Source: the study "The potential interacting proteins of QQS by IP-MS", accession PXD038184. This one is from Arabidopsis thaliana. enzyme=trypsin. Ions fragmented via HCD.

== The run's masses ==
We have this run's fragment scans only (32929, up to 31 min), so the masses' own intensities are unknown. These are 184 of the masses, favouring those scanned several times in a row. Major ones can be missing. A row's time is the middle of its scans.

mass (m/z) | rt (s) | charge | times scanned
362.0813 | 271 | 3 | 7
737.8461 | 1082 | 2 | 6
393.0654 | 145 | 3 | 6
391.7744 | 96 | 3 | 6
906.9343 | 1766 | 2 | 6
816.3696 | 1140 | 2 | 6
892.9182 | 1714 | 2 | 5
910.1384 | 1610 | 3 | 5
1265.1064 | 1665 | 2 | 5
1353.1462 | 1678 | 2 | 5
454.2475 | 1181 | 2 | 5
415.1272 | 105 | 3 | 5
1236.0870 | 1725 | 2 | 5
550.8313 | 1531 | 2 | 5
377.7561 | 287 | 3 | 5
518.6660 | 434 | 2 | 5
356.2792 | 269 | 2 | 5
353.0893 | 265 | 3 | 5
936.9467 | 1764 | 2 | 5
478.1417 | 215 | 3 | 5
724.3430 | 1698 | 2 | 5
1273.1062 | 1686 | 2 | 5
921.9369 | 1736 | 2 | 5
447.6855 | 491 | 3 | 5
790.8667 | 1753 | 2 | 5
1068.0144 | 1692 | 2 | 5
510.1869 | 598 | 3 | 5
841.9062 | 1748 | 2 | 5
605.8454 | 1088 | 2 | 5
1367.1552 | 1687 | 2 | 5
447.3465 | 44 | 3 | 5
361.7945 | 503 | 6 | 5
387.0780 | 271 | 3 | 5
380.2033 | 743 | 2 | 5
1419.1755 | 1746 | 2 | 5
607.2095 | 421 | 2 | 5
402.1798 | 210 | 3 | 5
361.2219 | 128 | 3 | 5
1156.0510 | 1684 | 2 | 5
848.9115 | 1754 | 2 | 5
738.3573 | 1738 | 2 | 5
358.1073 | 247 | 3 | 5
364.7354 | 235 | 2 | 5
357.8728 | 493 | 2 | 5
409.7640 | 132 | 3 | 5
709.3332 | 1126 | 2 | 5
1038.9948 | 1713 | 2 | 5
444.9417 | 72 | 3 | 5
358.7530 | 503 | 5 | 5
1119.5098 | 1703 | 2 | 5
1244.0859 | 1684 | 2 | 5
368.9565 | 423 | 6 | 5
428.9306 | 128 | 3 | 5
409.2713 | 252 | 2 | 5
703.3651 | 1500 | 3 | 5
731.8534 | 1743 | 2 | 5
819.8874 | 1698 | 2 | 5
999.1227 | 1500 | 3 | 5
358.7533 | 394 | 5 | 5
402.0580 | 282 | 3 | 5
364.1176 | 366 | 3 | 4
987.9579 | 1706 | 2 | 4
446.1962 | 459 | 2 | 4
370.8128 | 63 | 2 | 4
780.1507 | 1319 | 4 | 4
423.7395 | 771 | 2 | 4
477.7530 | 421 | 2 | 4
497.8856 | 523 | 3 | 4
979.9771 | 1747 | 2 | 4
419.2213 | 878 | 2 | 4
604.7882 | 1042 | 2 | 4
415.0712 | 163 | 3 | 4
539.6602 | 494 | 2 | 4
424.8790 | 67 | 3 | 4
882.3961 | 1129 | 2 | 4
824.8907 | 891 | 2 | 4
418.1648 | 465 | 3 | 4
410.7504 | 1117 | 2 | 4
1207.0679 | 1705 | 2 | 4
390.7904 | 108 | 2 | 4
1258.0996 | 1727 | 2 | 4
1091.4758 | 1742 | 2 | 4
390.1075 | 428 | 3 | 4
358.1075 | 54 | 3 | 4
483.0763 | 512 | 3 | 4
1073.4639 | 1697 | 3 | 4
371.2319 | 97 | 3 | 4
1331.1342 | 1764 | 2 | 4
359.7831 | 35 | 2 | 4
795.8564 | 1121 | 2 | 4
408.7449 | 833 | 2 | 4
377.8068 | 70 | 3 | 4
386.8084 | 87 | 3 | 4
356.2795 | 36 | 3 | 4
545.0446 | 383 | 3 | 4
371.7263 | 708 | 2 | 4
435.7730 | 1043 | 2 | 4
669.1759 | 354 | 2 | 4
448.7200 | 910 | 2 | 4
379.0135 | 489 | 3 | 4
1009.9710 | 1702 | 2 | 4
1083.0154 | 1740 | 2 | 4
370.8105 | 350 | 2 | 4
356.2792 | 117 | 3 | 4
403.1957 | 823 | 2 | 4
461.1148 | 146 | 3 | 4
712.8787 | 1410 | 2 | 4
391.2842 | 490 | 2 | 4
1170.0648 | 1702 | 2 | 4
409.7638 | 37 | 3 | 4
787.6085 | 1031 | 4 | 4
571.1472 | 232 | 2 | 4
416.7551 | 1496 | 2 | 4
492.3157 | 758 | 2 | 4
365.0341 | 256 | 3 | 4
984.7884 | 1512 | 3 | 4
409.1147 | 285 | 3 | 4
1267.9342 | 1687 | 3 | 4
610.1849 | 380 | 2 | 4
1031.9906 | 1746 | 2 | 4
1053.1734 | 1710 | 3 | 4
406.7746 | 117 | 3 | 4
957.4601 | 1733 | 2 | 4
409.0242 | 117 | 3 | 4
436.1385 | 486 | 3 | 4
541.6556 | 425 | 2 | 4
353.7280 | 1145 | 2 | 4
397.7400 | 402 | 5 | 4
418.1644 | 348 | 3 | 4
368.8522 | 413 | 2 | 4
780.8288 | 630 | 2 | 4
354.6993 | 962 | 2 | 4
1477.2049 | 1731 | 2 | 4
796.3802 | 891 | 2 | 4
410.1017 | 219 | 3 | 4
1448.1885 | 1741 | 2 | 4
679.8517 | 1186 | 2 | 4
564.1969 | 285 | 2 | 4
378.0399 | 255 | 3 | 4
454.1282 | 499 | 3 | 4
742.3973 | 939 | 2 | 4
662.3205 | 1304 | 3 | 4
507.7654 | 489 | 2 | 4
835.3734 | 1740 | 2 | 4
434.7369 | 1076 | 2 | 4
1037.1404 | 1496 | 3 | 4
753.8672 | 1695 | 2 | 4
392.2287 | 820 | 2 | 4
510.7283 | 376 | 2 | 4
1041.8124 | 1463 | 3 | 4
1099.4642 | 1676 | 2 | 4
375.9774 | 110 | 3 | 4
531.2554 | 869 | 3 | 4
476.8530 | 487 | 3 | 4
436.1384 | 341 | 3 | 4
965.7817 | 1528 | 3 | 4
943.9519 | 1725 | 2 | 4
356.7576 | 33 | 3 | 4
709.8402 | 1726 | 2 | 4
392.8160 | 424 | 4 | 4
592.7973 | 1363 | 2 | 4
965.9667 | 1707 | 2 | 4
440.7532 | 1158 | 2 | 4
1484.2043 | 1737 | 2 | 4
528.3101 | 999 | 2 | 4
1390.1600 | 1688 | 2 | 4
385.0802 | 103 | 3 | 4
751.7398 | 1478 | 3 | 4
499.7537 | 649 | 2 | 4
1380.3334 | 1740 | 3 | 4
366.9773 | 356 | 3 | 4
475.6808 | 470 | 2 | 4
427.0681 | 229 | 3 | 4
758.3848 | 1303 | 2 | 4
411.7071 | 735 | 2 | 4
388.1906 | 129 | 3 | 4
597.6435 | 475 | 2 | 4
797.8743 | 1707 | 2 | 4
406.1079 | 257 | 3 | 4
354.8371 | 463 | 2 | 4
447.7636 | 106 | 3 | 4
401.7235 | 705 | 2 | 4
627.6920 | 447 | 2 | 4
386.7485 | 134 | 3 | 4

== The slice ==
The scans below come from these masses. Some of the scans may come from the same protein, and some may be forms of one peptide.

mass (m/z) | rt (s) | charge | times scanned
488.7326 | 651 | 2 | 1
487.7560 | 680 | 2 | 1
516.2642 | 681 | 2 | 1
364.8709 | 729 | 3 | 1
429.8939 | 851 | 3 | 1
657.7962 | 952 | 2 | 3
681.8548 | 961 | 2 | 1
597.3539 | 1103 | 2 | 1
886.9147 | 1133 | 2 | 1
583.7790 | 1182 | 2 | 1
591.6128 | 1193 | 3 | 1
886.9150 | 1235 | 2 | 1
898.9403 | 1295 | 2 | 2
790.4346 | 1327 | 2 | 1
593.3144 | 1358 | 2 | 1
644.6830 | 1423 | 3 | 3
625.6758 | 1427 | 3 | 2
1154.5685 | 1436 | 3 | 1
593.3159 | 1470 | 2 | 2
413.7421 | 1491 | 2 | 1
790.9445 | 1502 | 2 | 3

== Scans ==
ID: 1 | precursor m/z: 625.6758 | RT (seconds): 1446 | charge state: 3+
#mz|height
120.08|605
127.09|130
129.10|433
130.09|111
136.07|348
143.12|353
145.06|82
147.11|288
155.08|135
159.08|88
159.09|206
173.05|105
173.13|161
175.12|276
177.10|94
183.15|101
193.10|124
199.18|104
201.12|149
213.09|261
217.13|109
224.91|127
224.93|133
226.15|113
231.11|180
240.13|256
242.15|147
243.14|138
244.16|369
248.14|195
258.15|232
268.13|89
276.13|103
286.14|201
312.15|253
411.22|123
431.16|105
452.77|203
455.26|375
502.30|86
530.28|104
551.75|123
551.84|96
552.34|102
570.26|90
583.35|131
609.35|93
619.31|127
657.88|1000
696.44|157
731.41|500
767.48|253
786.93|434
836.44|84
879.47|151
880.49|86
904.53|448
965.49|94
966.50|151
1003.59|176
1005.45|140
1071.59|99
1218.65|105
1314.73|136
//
Putative peptide: DGIQFPDVVHALKPNPK
Chance of being right: 99%
Not ruled out: none in contention
Peaks accounted for: 657.88 -> y12++ | 120.08 -> imm(F) | 731.41 -> y13++ | 904.53 -> y8 | 786.93 -> y14-NH3++ | 129.10 -> y1-H2O | 455.26 -> y4 | 244.16 -> y2 | 147.11 -> y1 | 213.09 -> internal PD | 767.48 -> y7 | 312.15 -> internal PDV | 258.15 -> a3 | 452.77 -> y8++ | 286.14 -> b3 | 248.14 -> internal QF-CO | 1003.59 -> y9 | 696.44 -> y6 | 242.15 -> internal IQ | 1314.73 -> y12 | 583.35 -> y5 | 619.31 -> internal PDVVHA | 411.22 -> internal PDVV | 226.15 -> y2-H2O | 130.09 -> y1-NH3 | 173.05 -> b2 | 276.13 -> internal QF | 552.34 -> y10++ isotope | 551.84 -> y10++ | 609.35 -> y11++ | 268.13 -> b3-H2O | 502.30 -> y9++ | 880.49 -> y16++ | 145.06 -> a2

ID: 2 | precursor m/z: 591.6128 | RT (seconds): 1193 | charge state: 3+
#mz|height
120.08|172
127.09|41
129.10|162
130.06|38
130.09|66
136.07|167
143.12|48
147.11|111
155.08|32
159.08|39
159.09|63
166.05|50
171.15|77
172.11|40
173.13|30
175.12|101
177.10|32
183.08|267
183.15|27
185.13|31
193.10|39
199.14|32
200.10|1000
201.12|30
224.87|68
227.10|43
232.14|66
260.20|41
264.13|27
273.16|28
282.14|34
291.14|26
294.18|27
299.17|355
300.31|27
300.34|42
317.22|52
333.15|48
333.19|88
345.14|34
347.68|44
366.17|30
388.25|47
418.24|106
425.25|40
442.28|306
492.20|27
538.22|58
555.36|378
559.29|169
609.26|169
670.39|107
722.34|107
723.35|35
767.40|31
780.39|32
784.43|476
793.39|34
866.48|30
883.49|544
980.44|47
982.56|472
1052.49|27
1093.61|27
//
Putative peptide: DLHD(+57.02)AIASGNYPEWK
Chance of being right: 55%
Not ruled out: DLH(+57.02)DAIASGNYPEWK 10%; (+57.02)-DLHDAIASGNYPEWK 5%
The doubt is over which residue is modified.
Peaks accounted for under the best match: 559.29 -> y4 | 609.26 -> b5 | 136.07 -> imm(Y) | 129.10 -> y1-H2O | 147.11 -> y1 | 722.34 -> b6 | 333.19 -> y2 | 130.09 -> y1-NH3 | 159.09 -> imm(W) | 538.22 -> b4 | 980.44 -> y8 | 793.39 -> b7 | 366.17 -> b3 | 201.12 -> a2

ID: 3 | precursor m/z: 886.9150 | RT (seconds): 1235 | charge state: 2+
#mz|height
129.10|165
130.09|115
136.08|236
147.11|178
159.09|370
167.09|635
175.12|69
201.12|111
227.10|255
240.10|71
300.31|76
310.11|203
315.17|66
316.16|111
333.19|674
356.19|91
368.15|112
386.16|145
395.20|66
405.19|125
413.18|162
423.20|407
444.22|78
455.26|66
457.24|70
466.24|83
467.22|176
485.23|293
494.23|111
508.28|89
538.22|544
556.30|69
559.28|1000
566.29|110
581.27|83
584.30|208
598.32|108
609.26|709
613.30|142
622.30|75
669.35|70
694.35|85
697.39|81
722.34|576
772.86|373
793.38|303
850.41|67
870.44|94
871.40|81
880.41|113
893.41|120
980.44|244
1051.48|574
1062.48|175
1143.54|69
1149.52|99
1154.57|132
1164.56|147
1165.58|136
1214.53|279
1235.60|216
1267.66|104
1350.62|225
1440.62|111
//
Putative peptide: DLH(+57.02)DAIASGNYPEWK
Chance of being right: 70%
Not ruled out: none in contention
Peaks accounted for: 559.28 -> y4 | 609.26 -> b5 | 333.19 -> y2 | 722.34 -> b6 | 1051.48 -> b10 | 538.22 -> b4 | 423.20 -> b3 | 772.86 -> y13++ | 159.09 -> imm(W) | 793.38 -> b7 | 1214.53 -> b11 | 227.10 -> internal PE | 980.44 -> y8 | 136.08 -> imm(Y) | 1350.62 -> y12 | 1235.60 -> y11 | 310.11 -> internal H(+57.02)D | 147.11 -> y1 | 129.10 -> y1-H2O | 413.18 -> internal PEW | 1164.56 -> y10 | 405.19 -> b3-H2O | 893.41 -> y7 | 130.09 -> y1-NH3 | 880.41 -> b8 | 316.16 -> y2-NH3 | 201.12 -> a2 | 494.23 -> internal LH(+57.02)DA | 694.35 -> a6 | 581.27 -> a5 | 444.22 -> y3-H2O | 395.20 -> a3

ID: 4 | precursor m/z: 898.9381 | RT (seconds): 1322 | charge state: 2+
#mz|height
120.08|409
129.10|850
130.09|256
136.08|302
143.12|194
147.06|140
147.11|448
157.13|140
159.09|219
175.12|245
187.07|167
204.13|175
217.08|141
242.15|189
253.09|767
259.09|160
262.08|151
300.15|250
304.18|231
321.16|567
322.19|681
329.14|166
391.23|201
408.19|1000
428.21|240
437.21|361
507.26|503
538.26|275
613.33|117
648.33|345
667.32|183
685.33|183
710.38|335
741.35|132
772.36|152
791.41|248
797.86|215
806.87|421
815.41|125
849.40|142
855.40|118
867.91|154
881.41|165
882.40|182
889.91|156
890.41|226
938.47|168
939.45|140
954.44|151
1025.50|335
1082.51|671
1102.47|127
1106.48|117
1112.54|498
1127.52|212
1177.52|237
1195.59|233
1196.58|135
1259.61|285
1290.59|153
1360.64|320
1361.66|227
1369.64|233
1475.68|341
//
Putative peptide: ALHDTFSSFGNIVSC(+71.04)K
Chance of being right: 90%
Not ruled out: none in contention
Peaks accounted for: 408.19 -> y3 | 129.10 -> y1-H2O | 253.09 -> internal HD | 322.19 -> b3 | 321.16 -> y2 | 507.26 -> y4 | 1112.54 -> y10 | 147.11 -> y1 | 806.87 -> y14++ | 120.08 -> imm(F) | 437.21 -> b4 | 1475.68 -> y13 | 1025.50 -> y9 | 1360.64 -> y12 | 1259.61 -> y11 | 538.26 -> b5 | 130.09 -> y1-NH3 | 791.41 -> y7 | 1177.52 -> b11 | 304.18 -> b3-H2O | 890.41 -> prec-NH3++ | 797.86 -> y14-H2O++ | 667.32 -> b6-H2O | 685.33 -> b6 | 938.47 -> y8 | 889.91 -> prec-H2O++ | 1290.59 -> b12 | 772.36 -> b7 | 262.08 -> internal SC(+71.04) | 217.08 -> internal DT | 157.13 -> a2

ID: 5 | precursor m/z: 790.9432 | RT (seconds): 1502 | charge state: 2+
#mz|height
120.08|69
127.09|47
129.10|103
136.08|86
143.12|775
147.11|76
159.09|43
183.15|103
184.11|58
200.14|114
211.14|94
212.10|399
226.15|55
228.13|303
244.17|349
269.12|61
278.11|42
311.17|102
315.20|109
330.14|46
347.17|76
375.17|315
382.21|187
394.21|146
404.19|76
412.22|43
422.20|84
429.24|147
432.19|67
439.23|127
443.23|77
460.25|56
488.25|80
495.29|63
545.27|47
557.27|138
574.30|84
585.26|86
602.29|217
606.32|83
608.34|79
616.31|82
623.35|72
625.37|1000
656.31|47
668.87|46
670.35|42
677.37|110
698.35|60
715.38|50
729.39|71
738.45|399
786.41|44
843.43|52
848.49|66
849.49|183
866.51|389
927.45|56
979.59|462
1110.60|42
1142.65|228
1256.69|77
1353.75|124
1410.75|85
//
Putative peptide: (+57.02)-LGPNYLQLPVNAPK
Chance of being right: 70%
Not ruled out: none in contention
Peaks accounted for: 625.37 -> y6 | 143.12 -> a1 | 979.59 -> y9 | 212.10 -> internal PN | 738.45 -> y7 | 866.51 -> y8 | 244.17 -> y2 | 375.17 -> internal PNY | 228.13 -> b2 | 1142.65 -> y10 | 602.29 -> b5 | 382.21 -> internal PVNA | 849.49 -> y8-NH3 | 429.24 -> y4 | 439.23 -> b4 | 1353.75 -> y12 | 200.14 -> a2 | 677.37 -> y12++ | 315.20 -> y3 | 129.10 -> y1-H2O | 183.15 -> internal LP-CO | 311.17 -> internal PVN | 211.14 -> internal LP | 136.08 -> imm(Y) | 585.26 -> b5-NH3 | 1410.75 -> y13 | 422.20 -> b4-NH3 | 574.30 -> a5 | 616.31 -> internal PNYLQ | 488.25 -> internal PNYL | 608.34 -> y6-NH3 | 1256.69 -> y11 | 147.11 -> y1 | 729.39 -> internal PNYLQL | 432.19 -> internal GPNY | 269.12 -> internal GPN | 698.35 -> b6-NH3 | 184.11 -> internal PN-CO | 226.15 -> y2-H2O | 843.43 -> b7 | 715.38 -> b6 | 668.87 -> y12-NH3++ | 412.22 -> y4-NH3 | 278.11 -> internal NY

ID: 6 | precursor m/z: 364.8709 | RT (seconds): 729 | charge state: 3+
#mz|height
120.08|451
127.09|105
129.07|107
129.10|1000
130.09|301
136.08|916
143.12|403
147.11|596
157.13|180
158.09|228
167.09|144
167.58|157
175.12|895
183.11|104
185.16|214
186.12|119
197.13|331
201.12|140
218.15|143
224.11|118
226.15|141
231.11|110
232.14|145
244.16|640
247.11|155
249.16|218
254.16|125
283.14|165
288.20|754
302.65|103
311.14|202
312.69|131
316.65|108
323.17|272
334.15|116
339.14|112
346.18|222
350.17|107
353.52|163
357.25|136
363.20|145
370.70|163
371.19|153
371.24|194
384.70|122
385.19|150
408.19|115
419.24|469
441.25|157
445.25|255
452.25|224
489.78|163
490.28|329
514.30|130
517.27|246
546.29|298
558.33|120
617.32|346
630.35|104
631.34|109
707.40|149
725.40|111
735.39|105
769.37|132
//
Putative peptide: NPRPPC(+71.04)IPK
Chance of being right: 40%
Not ruled out: none in contention
Peaks accounted for: 129.10 -> y1-H2O | 244.16 -> y2 | 147.11 -> y1 | 130.09 -> y1-NH3 | 489.78 -> y8++ | 441.25 -> y7++ | 363.20 -> y6++ | 226.15 -> y2-H2O | 357.25 -> y3 | 725.40 -> y6

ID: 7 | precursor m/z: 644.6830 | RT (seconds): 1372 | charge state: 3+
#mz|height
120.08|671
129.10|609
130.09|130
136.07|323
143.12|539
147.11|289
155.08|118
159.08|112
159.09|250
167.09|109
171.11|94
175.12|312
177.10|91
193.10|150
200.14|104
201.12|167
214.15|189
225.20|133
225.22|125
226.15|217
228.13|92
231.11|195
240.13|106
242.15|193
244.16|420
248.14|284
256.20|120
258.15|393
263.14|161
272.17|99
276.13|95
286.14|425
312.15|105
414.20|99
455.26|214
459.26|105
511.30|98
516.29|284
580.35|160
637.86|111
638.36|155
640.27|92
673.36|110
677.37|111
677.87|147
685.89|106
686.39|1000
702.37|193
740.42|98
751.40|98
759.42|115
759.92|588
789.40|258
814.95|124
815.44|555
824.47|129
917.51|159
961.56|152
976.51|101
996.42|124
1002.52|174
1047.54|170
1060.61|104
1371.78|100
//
Against scan 1, this peptide measures about 57.02 Da heavier. Recurring here: that scan's b3, y1, y2 and y4. Shifted by that mass, divided by the ion's charge: scan 1's y8 to 961.56, y9 to 1060.61, y10++ to 580.35, y11++ to 637.86, y12 to 1371.78.
Putative peptide: DGIQFPDVVH(+57.02)ALKPNPK
Chance of being right: 70%
Not ruled out: none in contention
Peaks accounted for: 686.39 -> y12++ | 120.08 -> imm(F) | 129.10 -> y1-H2O | 759.92 -> y13++ | 815.44 -> y14-NH3++ | 143.12 -> internal GI-CO | 286.14 -> b3 | 244.16 -> y2 | 258.15 -> a3 | 147.11 -> y1 | 248.14 -> internal QF-CO | 226.15 -> y2-H2O | 455.26 -> y4 | 242.15 -> internal IQ | 214.15 -> internal IQ-CO | 580.35 -> y10++ | 638.36 -> y11++ isotope | 961.56 -> y8 | 677.87 -> y12-NH3++ | 130.09 -> y1-NH3 | 814.95 -> y14-H2O++ | 677.37 -> y12-H2O++ | 637.86 -> y11++ | 312.15 -> internal PDV | 1060.61 -> y9 | 1371.78 -> y12 | 414.20 -> b4 | 751.40 -> y13-NH3++ | 276.13 -> internal QF | 171.11 -> internal GI | 228.13 -> y4++

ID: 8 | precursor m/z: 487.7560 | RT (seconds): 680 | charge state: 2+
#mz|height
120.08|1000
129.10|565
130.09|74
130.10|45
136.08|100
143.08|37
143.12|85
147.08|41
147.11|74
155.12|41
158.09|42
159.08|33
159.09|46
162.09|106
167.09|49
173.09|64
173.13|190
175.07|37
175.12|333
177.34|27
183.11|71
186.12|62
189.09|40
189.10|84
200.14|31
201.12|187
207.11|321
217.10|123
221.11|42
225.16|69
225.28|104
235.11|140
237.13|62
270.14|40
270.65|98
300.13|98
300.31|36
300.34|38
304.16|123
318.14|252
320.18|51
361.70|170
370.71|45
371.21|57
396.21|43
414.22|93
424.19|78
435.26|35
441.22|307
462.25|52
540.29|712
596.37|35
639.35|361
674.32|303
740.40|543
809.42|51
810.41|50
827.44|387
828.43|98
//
Putative peptide: FSTVVHER
Chance of being right: 99%
Not ruled out: none in contention
Peaks accounted for: 120.08 -> imm(F) | 540.29 -> y4 | 740.40 -> y6 | 827.44 -> y7 | 639.35 -> y5 | 175.12 -> y1 | 207.11 -> a2 | 441.22 -> y3 | 318.14 -> b3-H2O | 173.13 -> internal TV-CO | 201.12 -> internal TV | 361.70 -> y6-H2O++ | 235.11 -> b2 | 217.10 -> b2-H2O | 304.16 -> y2 | 270.65 -> y4++ | 414.22 -> y7++ | 424.19 -> y3-NH3 | 183.11 -> internal TV-H2O | 237.13 -> internal VH | 809.42 -> y7-H2O | 320.18 -> y5++ | 810.41 -> y7-NH3 | 370.71 -> y6++ | 158.09 -> y1-NH3 | 189.09 -> internal ST

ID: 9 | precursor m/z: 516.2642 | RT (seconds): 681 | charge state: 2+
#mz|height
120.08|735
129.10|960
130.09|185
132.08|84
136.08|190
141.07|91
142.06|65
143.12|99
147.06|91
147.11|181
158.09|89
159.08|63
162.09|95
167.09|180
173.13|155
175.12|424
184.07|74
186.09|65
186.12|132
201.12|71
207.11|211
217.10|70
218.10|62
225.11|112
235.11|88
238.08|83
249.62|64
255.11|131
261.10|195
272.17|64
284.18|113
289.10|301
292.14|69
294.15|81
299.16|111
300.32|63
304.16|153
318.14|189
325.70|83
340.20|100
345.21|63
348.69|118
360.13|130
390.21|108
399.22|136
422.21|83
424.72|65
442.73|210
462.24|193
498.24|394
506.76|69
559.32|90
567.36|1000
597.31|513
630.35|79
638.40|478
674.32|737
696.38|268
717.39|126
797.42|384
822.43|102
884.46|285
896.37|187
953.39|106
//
Against scan 8, this peptide measures about 57.02 Da heavier. The peaks in common include scan 8's b2, y1 and y2. Shifted by that mass, divided by the ion's charge: that scan's y3 to 498.24, y4 to 597.31, y4++ to 299.16, y5 to 696.38, y5++ to 348.69.
Putative peptide: FSTVVH(+57.02)ER
Chance of being right: 75%
Not ruled out: none in contention
Peaks accounted for: 120.08 -> imm(F) | 597.31 -> y4 | 175.12 -> y1 | 498.24 -> y3 | 797.42 -> y6 | 884.46 -> y7 | 696.38 -> y5 | 207.11 -> a2 | 442.73 -> y7++ | 318.14 -> b3-H2O | 304.16 -> y2 | 399.22 -> y6++ | 348.69 -> y5++ | 299.16 -> y4++ | 390.21 -> y6-H2O++ | 158.09 -> y1-NH3 | 235.11 -> b2 | 217.10 -> b2-H2O

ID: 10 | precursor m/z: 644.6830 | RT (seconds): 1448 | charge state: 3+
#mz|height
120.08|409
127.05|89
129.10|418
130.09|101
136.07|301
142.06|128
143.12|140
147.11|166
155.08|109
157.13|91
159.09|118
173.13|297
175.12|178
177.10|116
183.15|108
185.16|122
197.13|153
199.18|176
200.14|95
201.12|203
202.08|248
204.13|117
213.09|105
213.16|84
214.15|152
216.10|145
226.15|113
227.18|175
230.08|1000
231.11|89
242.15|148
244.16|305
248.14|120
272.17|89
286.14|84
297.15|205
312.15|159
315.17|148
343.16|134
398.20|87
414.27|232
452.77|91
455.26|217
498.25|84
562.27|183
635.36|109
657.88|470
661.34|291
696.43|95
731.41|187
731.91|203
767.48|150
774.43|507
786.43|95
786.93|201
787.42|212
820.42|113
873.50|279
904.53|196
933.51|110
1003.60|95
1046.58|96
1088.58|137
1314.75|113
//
Compared with scan 1, the neutral mass is about 57.02 Da heavier. The peaks in common include scan 1's y6, y7, y8, y8++, y9, y12, y12++ and y13++. Shifted by that mass: that scan's b2 to 230.08, b3 to 343.16.
Putative peptide: (+57.02)-DGIQFPDVVHALKPNPK
Chance of being right: 55%
Not ruled out: D(+57.02)GIQFPDVVHALKPNPK 20%
The doubt is over which residue is modified.
Peaks accounted for under the best match: 230.08 -> b2 | 657.88 -> y12++ | 129.10 -> y1-H2O | 120.08 -> imm(F) | 244.16 -> y2 | 202.08 -> a2 | 455.26 -> y4 | 787.42 -> y14-NH3++ isotope | 731.91 -> y13++ isotope | 786.93 -> y14-NH3++ | 904.53 -> y8 | 731.41 -> y13++ | 147.11 -> y1 | 312.15 -> internal PDV | 767.48 -> y7 | 315.17 -> a3 | 343.16 -> b3 | 226.15 -> y2-H2O | 1314.75 -> y12 | 130.09 -> y1-NH3 | 786.43 -> y14-H2O++ | 696.43 -> y6 | 1003.60 -> y9 | 452.77 -> y8++

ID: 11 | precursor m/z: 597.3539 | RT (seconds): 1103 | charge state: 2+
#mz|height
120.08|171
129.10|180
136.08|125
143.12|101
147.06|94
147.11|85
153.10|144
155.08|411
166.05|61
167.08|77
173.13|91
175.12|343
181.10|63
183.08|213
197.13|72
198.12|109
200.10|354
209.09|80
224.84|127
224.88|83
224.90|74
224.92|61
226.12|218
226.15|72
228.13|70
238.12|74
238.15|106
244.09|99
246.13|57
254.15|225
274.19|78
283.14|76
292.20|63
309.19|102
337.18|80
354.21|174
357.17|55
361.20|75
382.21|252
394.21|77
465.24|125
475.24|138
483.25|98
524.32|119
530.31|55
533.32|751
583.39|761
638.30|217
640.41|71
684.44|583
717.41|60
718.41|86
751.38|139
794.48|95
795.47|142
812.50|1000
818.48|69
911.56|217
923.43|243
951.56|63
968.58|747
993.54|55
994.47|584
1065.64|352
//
Putative peptide: (+57.02)-APGVQTPVIVR
Chance of being right: 75%
Not ruled out: none in contention
Peaks accounted for: 812.50 -> y7 | 583.39 -> y5 | 533.32 -> y10++ | 968.58 -> y9 | 684.44 -> y6 | 155.08 -> internal PG | 1065.64 -> y10 | 175.12 -> y1 | 382.21 -> b4 | 254.15 -> internal PGV | 226.12 -> b2 | 911.56 -> y8 | 354.21 -> a4 | 795.47 -> y7-NH3 | 524.32 -> y10-H2O++ | 198.12 -> a2 | 483.25 -> internal PGVQT | 794.48 -> y7-H2O | 274.19 -> y2 | 283.14 -> b3 | 197.13 -> internal PV | 228.13 -> internal VQ | 951.56 -> y9-NH3 | 292.20 -> y5++

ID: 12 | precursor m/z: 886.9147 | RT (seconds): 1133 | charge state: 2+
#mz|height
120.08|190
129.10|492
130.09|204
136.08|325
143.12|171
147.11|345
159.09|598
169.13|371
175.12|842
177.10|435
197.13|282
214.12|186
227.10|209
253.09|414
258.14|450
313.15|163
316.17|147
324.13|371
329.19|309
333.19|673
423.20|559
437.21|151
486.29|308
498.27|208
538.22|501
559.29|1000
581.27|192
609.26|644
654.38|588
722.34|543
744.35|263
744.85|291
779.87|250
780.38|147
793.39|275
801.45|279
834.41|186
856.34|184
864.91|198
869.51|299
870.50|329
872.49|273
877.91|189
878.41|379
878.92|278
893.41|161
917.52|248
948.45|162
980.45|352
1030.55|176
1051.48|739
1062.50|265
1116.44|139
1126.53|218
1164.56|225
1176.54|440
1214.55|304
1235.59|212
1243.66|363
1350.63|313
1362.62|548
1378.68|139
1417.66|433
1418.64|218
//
Putative peptide: (+57.02)-DLHDAIASGNYPEWK
Chance of being right: 50%
Not ruled out: D(+57.02)LHDAIASGNYPEWK 15%
The doubt is over which residue is modified.
Peaks accounted for under the best match: 559.29 -> y4 | 1051.48 -> b10 | 333.19 -> y2 | 609.26 -> b5 | 159.09 -> imm(W) | 423.20 -> b3 | 722.34 -> b6 | 538.22 -> b4 | 129.10 -> y1-H2O | 258.14 -> a2 | 253.09 -> internal HD | 878.41 -> prec-NH3++ | 324.13 -> internal HDA | 980.45 -> y8 | 147.11 -> y1 | 136.08 -> imm(Y) | 1350.63 -> y12 | 1214.55 -> b11 | 744.85 -> y13++ isotope | 793.39 -> b7 | 744.35 -> y13++ | 1164.56 -> y10 | 1235.59 -> y11 | 227.10 -> internal PE | 130.09 -> y1-NH3 | 877.91 -> prec-H2O++ | 893.41 -> y7 | 437.21 -> internal LHDA | 316.17 -> y2-NH3

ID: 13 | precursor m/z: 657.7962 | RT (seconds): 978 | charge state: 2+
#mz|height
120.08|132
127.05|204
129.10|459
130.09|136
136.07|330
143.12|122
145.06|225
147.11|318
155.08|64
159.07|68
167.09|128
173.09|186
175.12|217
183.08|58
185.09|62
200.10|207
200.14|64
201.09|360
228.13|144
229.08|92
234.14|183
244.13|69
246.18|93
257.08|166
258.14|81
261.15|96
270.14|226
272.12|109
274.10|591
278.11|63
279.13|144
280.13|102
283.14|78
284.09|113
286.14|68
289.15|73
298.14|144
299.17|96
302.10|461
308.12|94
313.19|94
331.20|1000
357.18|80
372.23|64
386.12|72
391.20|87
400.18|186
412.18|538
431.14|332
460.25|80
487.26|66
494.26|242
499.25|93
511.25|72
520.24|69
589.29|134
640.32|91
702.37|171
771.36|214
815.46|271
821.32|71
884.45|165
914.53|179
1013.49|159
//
Putative peptide: (+57.02)-DEEINYYPSK
Chance of being right: 30%
Not ruled out: D(+57.02)EEINYYPSK 20%; DE(+57.02)EINYYPSK 20%
The doubt is over which residue is modified.
Peaks accounted for under the best match: 331.20 -> y3 | 274.10 -> a2 | 302.10 -> b2 | 129.10 -> y1-H2O | 431.14 -> b3 | 136.07 -> imm(Y) | 147.11 -> y1 | 494.26 -> y4 | 145.06 -> a1 | 771.36 -> y6 | 234.14 -> y2 | 884.45 -> y7 | 1013.49 -> y8 | 228.13 -> internal IN | 130.09 -> y1-NH3 | 284.09 -> b2-H2O | 313.19 -> y3-H2O | 391.20 -> internal INY | 357.18 -> internal EIN | 821.32 -> b6 | 520.24 -> internal EINY | 200.14 -> internal IN-CO | 278.11 -> internal NY | 185.09 -> internal PS

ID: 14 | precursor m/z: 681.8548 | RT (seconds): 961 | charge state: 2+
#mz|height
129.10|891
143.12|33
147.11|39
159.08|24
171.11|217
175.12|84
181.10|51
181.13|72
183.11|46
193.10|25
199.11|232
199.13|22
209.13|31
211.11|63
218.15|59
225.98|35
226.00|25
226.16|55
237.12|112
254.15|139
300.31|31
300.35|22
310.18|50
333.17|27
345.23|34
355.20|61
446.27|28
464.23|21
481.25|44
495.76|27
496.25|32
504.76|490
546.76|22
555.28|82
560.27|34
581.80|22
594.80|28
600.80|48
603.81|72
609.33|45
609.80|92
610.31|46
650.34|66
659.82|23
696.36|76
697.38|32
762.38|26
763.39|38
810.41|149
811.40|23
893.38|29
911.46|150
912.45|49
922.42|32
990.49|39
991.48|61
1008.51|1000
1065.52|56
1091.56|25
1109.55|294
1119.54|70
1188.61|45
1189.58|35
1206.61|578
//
Putative peptide: (+57.02)-VPTPTNSYTGIR
Chance of being right: 75%
Not ruled out: none in contention
Peaks accounted for: 1008.51 -> y9 | 129.10 -> a1 | 1206.61 -> y11 | 504.76 -> y9++ | 1109.55 -> y10 | 199.11 -> internal PT | 171.11 -> internal GI | 911.46 -> y8 | 810.41 -> y7 | 254.15 -> b2 | 175.12 -> y1 | 555.28 -> y10++ | 696.36 -> y6 | 603.81 -> y11++ | 991.48 -> y9-NH3 | 355.20 -> b3 | 226.16 -> a2 | 181.10 -> internal PT-H2O | 609.33 -> y5 | 990.49 -> y9-H2O | 1189.58 -> y11-NH3 | 345.23 -> y3 | 143.12 -> internal GI-CO | 496.25 -> y9-NH3++ | 594.80 -> y11-H2O++ | 446.27 -> y4 | 495.76 -> y9-H2O++ | 159.08 -> internal TG | 546.76 -> y10-NH3++

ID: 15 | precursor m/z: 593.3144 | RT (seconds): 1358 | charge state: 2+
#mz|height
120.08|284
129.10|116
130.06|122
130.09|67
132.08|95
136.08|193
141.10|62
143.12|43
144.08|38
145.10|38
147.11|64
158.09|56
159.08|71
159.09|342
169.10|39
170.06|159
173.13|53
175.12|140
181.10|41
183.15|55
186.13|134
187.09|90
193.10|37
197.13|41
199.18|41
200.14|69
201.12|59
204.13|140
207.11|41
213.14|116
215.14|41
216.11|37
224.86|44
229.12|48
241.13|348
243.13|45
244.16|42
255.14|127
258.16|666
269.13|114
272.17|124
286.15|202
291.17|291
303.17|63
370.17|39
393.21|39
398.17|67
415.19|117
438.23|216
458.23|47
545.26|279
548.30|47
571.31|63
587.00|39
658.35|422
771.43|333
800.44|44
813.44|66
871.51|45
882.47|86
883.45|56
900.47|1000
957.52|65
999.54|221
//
Putative peptide: WVEILSE(+57.02)PR
Chance of being right: 90%
Not ruled out: none in contention
Peaks accounted for: 900.47 -> y7 | 258.16 -> a2 | 658.35 -> y5 | 159.09 -> imm(W) | 771.43 -> y6 | 545.26 -> y4 | 999.54 -> y8 | 286.15 -> b2 | 175.12 -> y1 | 255.14 -> y2-NH3 | 272.17 -> y2 | 415.19 -> b3 | 882.47 -> y7-H2O | 201.12 -> internal LS | 883.45 -> y7-NH3 | 158.09 -> y1-NH3 | 173.13 -> internal LS-CO | 229.12 -> internal VE | 458.23 -> y3 | 243.13 -> internal EI | 215.14 -> internal EI-CO

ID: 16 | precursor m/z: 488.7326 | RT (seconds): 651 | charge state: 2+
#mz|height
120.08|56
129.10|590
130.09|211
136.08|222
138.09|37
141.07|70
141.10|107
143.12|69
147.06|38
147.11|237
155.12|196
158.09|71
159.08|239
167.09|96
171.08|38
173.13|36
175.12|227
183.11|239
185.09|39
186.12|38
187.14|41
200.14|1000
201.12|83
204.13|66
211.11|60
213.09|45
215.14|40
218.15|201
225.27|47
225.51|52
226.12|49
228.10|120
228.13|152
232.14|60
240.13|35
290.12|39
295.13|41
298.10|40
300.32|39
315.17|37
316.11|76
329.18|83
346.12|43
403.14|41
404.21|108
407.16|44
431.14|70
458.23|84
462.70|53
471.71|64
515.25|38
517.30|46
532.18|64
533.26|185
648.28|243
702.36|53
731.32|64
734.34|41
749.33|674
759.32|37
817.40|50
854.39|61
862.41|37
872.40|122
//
Putative peptide: NLTDEE(+57.02)AK
Chance of being right: 70%
Not ruled out: none in contention
Peaks accounted for: 200.14 -> a2 | 749.33 -> y6 | 129.10 -> y1-H2O | 648.28 -> y5 | 147.11 -> y1 | 130.09 -> y1-NH3 | 218.15 -> y2 | 533.26 -> y4 | 228.13 -> b2 | 404.21 -> y3 | 329.18 -> b3 | 201.12 -> y2-NH3 | 316.11 -> internal EE(+57.02) | 431.14 -> internal DEE(+57.02) | 532.18 -> internal TDEE(+57.02) | 731.32 -> y6-H2O | 211.11 -> b2-NH3 | 346.12 -> internal TDE | 187.14 -> internal LT-CO | 215.14 -> internal LT | 298.10 -> internal EE(+57.02)-H2O | 515.25 -> y4-H2O | 759.32 -> b6

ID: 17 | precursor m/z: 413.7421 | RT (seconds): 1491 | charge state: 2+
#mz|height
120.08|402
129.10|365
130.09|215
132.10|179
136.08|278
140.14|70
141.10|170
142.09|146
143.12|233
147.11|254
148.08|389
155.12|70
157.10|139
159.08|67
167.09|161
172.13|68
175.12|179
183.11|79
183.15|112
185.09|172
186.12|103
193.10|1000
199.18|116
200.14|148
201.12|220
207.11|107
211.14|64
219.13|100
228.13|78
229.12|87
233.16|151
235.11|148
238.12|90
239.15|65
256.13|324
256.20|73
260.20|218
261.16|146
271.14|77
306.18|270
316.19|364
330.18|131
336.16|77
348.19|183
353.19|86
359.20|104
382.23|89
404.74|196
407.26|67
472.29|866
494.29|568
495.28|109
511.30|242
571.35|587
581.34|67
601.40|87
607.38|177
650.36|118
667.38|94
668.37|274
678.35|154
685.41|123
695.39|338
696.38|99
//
Putative peptide: (+27.99)-LNVRPSI
Chance of being right: 90%
Not ruled out: none in contention
Peaks accounted for: 472.29 -> y4 | 571.35 -> y5 | 316.19 -> y3 | 695.39 -> b6 | 256.13 -> b2 | 668.37 -> y6-NH3 | 511.30 -> b4 | 201.12 -> y2-H2O | 404.74 -> prec-H2O++ | 348.19 -> b6++ | 132.10 -> y1 | 678.35 -> b6-NH3 | 142.09 -> b1 | 219.13 -> y2 | 667.38 -> y6-H2O | 238.12 -> b2-H2O | 228.13 -> a2

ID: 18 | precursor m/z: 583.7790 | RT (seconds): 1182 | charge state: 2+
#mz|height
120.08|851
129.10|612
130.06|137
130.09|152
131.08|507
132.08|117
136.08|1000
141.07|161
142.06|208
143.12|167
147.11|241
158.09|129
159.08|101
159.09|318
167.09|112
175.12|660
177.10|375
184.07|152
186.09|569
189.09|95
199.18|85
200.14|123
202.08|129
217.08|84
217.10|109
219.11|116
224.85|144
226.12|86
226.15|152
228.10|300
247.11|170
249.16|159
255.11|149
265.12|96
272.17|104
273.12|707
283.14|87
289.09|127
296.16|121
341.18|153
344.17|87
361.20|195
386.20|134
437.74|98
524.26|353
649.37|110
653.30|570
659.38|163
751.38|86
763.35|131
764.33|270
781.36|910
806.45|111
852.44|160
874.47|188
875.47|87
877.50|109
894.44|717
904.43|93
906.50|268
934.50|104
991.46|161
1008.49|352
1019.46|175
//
Putative peptide: (+57.02)-TNIQEYWR
Chance of being right: 90%
Not ruled out: none in contention
Peaks accounted for: 136.08 -> imm(Y) | 781.36 -> y5 | 894.44 -> y6 | 273.12 -> b2 | 175.12 -> y1 | 653.30 -> y4 | 131.08 -> a1 | 524.26 -> y3 | 1008.49 -> y7 | 159.09 -> imm(W) | 764.33 -> y5-NH3 | 361.20 -> y2 | 991.46 -> y7-NH3 | 255.11 -> b2-H2O | 386.20 -> b3 | 763.35 -> y5-H2O | 158.09 -> y1-NH3 | 159.08 -> b1 | 344.17 -> y2-NH3

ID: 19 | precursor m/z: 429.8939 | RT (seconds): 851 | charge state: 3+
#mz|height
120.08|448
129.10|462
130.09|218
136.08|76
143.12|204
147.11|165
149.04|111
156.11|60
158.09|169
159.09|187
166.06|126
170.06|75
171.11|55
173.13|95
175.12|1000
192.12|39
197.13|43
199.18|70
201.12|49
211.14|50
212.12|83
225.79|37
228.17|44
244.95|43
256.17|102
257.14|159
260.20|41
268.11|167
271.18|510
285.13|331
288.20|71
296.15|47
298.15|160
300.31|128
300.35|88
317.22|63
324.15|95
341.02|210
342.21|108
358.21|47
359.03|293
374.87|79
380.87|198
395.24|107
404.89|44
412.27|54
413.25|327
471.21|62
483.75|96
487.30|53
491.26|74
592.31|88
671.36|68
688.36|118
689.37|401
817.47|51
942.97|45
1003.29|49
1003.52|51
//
Putative peptide: FHWKPTC(+71.04)GIK
Chance of being right: 90%
Not ruled out: none in contention
Peaks accounted for: 129.10 -> y1-H2O | 120.08 -> imm(F) | 689.37 -> y6 | 285.13 -> b2 | 130.09 -> y1-NH3 | 380.87 -> y9+++ | 159.09 -> imm(W) | 147.11 -> y1 | 257.14 -> a2 | 592.31 -> y5 | 491.26 -> y4 | 671.36 -> y6-H2O | 317.22 -> y3 | 471.21 -> b3 | 260.20 -> y2

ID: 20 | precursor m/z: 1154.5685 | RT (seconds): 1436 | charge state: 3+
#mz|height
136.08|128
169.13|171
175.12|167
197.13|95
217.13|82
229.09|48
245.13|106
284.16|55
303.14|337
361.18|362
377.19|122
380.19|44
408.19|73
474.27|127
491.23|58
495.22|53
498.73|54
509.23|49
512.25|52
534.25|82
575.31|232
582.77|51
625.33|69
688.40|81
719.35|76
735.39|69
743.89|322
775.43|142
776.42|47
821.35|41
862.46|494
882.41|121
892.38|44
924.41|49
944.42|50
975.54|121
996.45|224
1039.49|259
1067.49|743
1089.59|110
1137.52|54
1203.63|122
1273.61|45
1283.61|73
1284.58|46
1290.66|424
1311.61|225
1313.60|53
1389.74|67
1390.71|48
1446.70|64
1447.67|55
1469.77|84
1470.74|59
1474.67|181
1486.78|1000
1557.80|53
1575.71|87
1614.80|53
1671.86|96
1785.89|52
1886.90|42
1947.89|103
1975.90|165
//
Putative peptide: (+57.02)-YRPSSAYNAPFYTTNGGAPVSNNISSLTIGER
Chance of being right: 65%
Not ruled out: none in contention
Peaks accounted for: 1486.78 -> y14 | 1067.49 -> b9 | 862.46 -> y8 | 1290.66 -> y12 | 361.18 -> y3 | 743.89 -> y14++ | 1039.49 -> a9 | 575.31 -> y5 | 1311.61 -> b11 | 996.45 -> b8 | 1474.67 -> b12 | 169.13 -> internal PV-CO | 175.12 -> y1 | 1975.90 -> b18 | 775.43 -> y7 | 136.08 -> imm(Y) | 474.27 -> y4 | 377.19 -> b2 | 1203.63 -> y11 | 882.41 -> b7 | 975.54 -> y9 | 1089.59 -> y10 | 245.13 -> internal PF | 1947.89 -> a18 | 1671.86 -> y17 | 197.13 -> internal PV | 1575.71 -> b13 | 1469.77 -> y14-NH3 | 217.13 -> internal PF-CO | 534.25 -> b9++ | 688.40 -> y6 | 719.35 -> b6 | 408.19 -> internal PFY | 1283.61 -> a11 | 625.33 -> internal PVSNNI | 735.39 -> y14-NH3++ | 1389.74 -> y13 | 284.16 -> internal PVS | 498.73 -> b8++ | 1557.80 -> y15 | 1785.89 -> y18 | 582.77 -> b10++ | 944.42 -> b17-NH3++ | 924.41 -> b16++ | 509.23 -> internal PFYT | 229.09 -> internal NN

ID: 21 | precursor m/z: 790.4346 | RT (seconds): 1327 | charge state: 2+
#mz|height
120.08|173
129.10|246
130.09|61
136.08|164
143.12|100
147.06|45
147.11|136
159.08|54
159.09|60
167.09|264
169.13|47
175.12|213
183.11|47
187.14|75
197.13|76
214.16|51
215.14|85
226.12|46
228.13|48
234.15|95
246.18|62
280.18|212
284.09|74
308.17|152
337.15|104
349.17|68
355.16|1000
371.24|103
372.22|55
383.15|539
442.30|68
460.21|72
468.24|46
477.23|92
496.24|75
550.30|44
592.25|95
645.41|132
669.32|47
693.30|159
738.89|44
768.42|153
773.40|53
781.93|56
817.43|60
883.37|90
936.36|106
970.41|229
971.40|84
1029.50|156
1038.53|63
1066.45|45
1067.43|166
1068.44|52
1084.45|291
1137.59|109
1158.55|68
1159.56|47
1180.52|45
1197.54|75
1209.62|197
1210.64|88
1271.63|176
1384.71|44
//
Putative peptide: TLRPYFELTNAVR
Chance of being right: 90%
Not ruled out: none in contention
Peaks accounted for: 175.12 -> y1 | 1209.62 -> y10 | 120.08 -> imm(F) | 136.08 -> imm(Y) | 371.24 -> b3 | 215.14 -> b2 | 197.13 -> b2-H2O | 187.14 -> a2 | 781.93 -> prec-NH3++

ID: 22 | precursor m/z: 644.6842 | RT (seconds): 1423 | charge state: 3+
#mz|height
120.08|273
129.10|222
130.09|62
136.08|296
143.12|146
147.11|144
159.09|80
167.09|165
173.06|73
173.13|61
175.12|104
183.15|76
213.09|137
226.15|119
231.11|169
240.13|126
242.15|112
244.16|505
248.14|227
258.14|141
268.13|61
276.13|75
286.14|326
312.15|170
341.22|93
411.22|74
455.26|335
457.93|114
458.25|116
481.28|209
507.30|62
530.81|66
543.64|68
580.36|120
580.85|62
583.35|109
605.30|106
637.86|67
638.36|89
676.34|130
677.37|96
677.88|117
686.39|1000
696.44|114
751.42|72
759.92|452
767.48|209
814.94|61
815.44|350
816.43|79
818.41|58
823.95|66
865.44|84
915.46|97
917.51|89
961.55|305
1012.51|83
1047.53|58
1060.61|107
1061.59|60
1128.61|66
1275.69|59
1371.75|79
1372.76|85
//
Relative to scan 1, this peptide measures about 57.03 Da heavier. Shared peaks include scan 1's b2, b3, y1, y2, y4, y5, y6 and y7. Shifted by that mass, divided by the ion's charge: scan 1's y8 to 961.55, y8++ to 481.28, y9 to 1060.61, y9++ to 530.81, y11++ to 637.86.
Putative peptide: DGIQFPDVVH(+57.02)ALKPNPK
Chance of being right: 90%
Not ruled out: none in contention
Peaks accounted for: 686.39 -> y12++ | 244.16 -> y2 | 759.92 -> y13++ | 815.44 -> y14-NH3++ | 455.26 -> y4 | 286.14 -> b3 | 961.55 -> y8 | 120.08 -> imm(F) | 248.14 -> internal QF-CO | 129.10 -> y1-H2O | 481.28 -> y8++ | 767.48 -> y7 | 312.15 -> internal PDV | 147.11 -> y1 | 258.14 -> a3 | 213.09 -> internal PD | 226.15 -> y2-H2O | 677.88 -> y12-NH3++ | 696.44 -> y6 | 242.15 -> internal IQ | 583.35 -> y5 | 1060.61 -> y9 | 605.30 -> internal PDVVH(+57.02) | 638.36 -> y11++ isotope | 1372.76 -> y12 isotope | 1371.75 -> y12 | 276.13 -> internal QF | 411.22 -> internal PDVV | 173.06 -> b2 | 637.86 -> y11++ | 530.81 -> y9++ | 823.95 -> y14++ | 507.30 -> internal H(+57.02)ALK | 130.09 -> y1-NH3 | 814.94 -> y14-H2O++ | 268.13 -> b3-H2O

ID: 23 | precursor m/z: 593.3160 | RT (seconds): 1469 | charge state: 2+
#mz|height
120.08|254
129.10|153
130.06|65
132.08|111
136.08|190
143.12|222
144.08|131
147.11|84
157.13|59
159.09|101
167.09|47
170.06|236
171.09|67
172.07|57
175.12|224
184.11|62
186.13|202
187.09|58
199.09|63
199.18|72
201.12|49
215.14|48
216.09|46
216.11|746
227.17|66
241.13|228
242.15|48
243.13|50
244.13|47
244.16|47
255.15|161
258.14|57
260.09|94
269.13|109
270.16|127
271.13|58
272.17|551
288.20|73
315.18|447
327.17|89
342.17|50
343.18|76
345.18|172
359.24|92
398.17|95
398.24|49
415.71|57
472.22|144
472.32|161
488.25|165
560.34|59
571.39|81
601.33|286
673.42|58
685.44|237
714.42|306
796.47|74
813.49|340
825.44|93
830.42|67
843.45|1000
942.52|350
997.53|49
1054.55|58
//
Putative peptide: (+57.02)-WVEILSEPR
Chance of being right: 85%
Not ruled out: none in contention
Peaks accounted for: 843.45 -> y7 | 216.11 -> a1 | 272.17 -> y2 | 315.18 -> a2 | 942.52 -> y8 | 714.42 -> y6 | 601.33 -> y5 | 175.12 -> y1 | 488.25 -> y4 | 255.15 -> y2-NH3 | 472.22 -> b3 | 159.09 -> imm(W) | 825.44 -> y7-H2O | 343.18 -> b2 | 199.18 -> internal IL-CO | 227.17 -> internal IL | 243.13 -> internal EI | 201.12 -> internal LS | 215.14 -> internal EI-CO

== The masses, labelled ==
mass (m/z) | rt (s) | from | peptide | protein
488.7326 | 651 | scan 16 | NLTDEE(+57.02)AK (uncertain) | CAT3, if the peptide is right
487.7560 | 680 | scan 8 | FSTVVHER | CAT3
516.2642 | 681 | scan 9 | FSTVVH(+57.02)ER (uncertain) | CAT3, if the peptide is right
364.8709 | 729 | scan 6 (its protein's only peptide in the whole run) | NPRPPC(+71.04)IPK (only a guess) | soluble epoxide hydrolase (A0A178V3C7), if the peptide is right (rests on one peptide)
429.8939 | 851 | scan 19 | FHWKPTC(+71.04)GIK | CAT3 (or a close relative)
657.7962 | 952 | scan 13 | (+57.02)-DEEINYYPSK (only a guess) | CAT3, if the peptide is right
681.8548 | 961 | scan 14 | (+57.02)-VPTPTNSYTGIR (uncertain) | CAT3, if the peptide is right
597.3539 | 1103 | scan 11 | (+57.02)-APGVQTPVIVR (uncertain) | CAT3 (or a close relative), if the peptide is right
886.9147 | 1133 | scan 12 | (+57.02)-DLHDAIASGNYPEWK (uncertain) | CAT3, if the peptide is right
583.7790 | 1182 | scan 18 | (+57.02)-TNIQEYWR | CAT3
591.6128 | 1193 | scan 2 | DLHD(+57.02)AIASGNYPEWK (uncertain) | CAT3, if the peptide is right
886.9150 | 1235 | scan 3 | DLH(+57.02)DAIASGNYPEWK (uncertain) | CAT3, if the peptide is right
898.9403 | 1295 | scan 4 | ALHDTFSSFGNIVSC(+71.04)K | PAB2
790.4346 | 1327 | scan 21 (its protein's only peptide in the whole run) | TLRPYFELTNAVR | RPN3B (rests on one peptide)
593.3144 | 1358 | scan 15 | WVEILSE(+57.02)PR | CAT3
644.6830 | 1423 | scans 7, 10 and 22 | DGIQFPDVVH(+57.02)ALKPNPK | CAT3
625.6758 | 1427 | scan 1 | DGIQFPDVVHALKPNPK | CAT3
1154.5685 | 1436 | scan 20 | (+57.02)-YRPSSAYNAPFYTTNGGAPVSNNISSLTIGER (uncertain) | CAT3, if the peptide is right
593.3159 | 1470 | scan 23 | (+57.02)-WVEILSEPR | CAT3
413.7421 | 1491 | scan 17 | (+27.99)-LNVRPSI | CAT3 (or a close relative)
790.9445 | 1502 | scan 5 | (+57.02)-LGPNYLQLPVNAPK (uncertain) | CAT3 (or a close relative), if the peptide is right

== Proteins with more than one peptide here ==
- Scans 1, 8, 15, 17, 18, 19, 22 and 23: 6 peptides of Catalase-3 (CAT3, Q42547). These scans cover residues 103-110, 147-171, 224-233, 450-458 and 486-492 of its 492 residues. 2 of the peptides could also come from a close relative. Scans 2, 3, 5, 7, 9, 10, 11, 12, 13, 14, 16 and 20 may belong here too.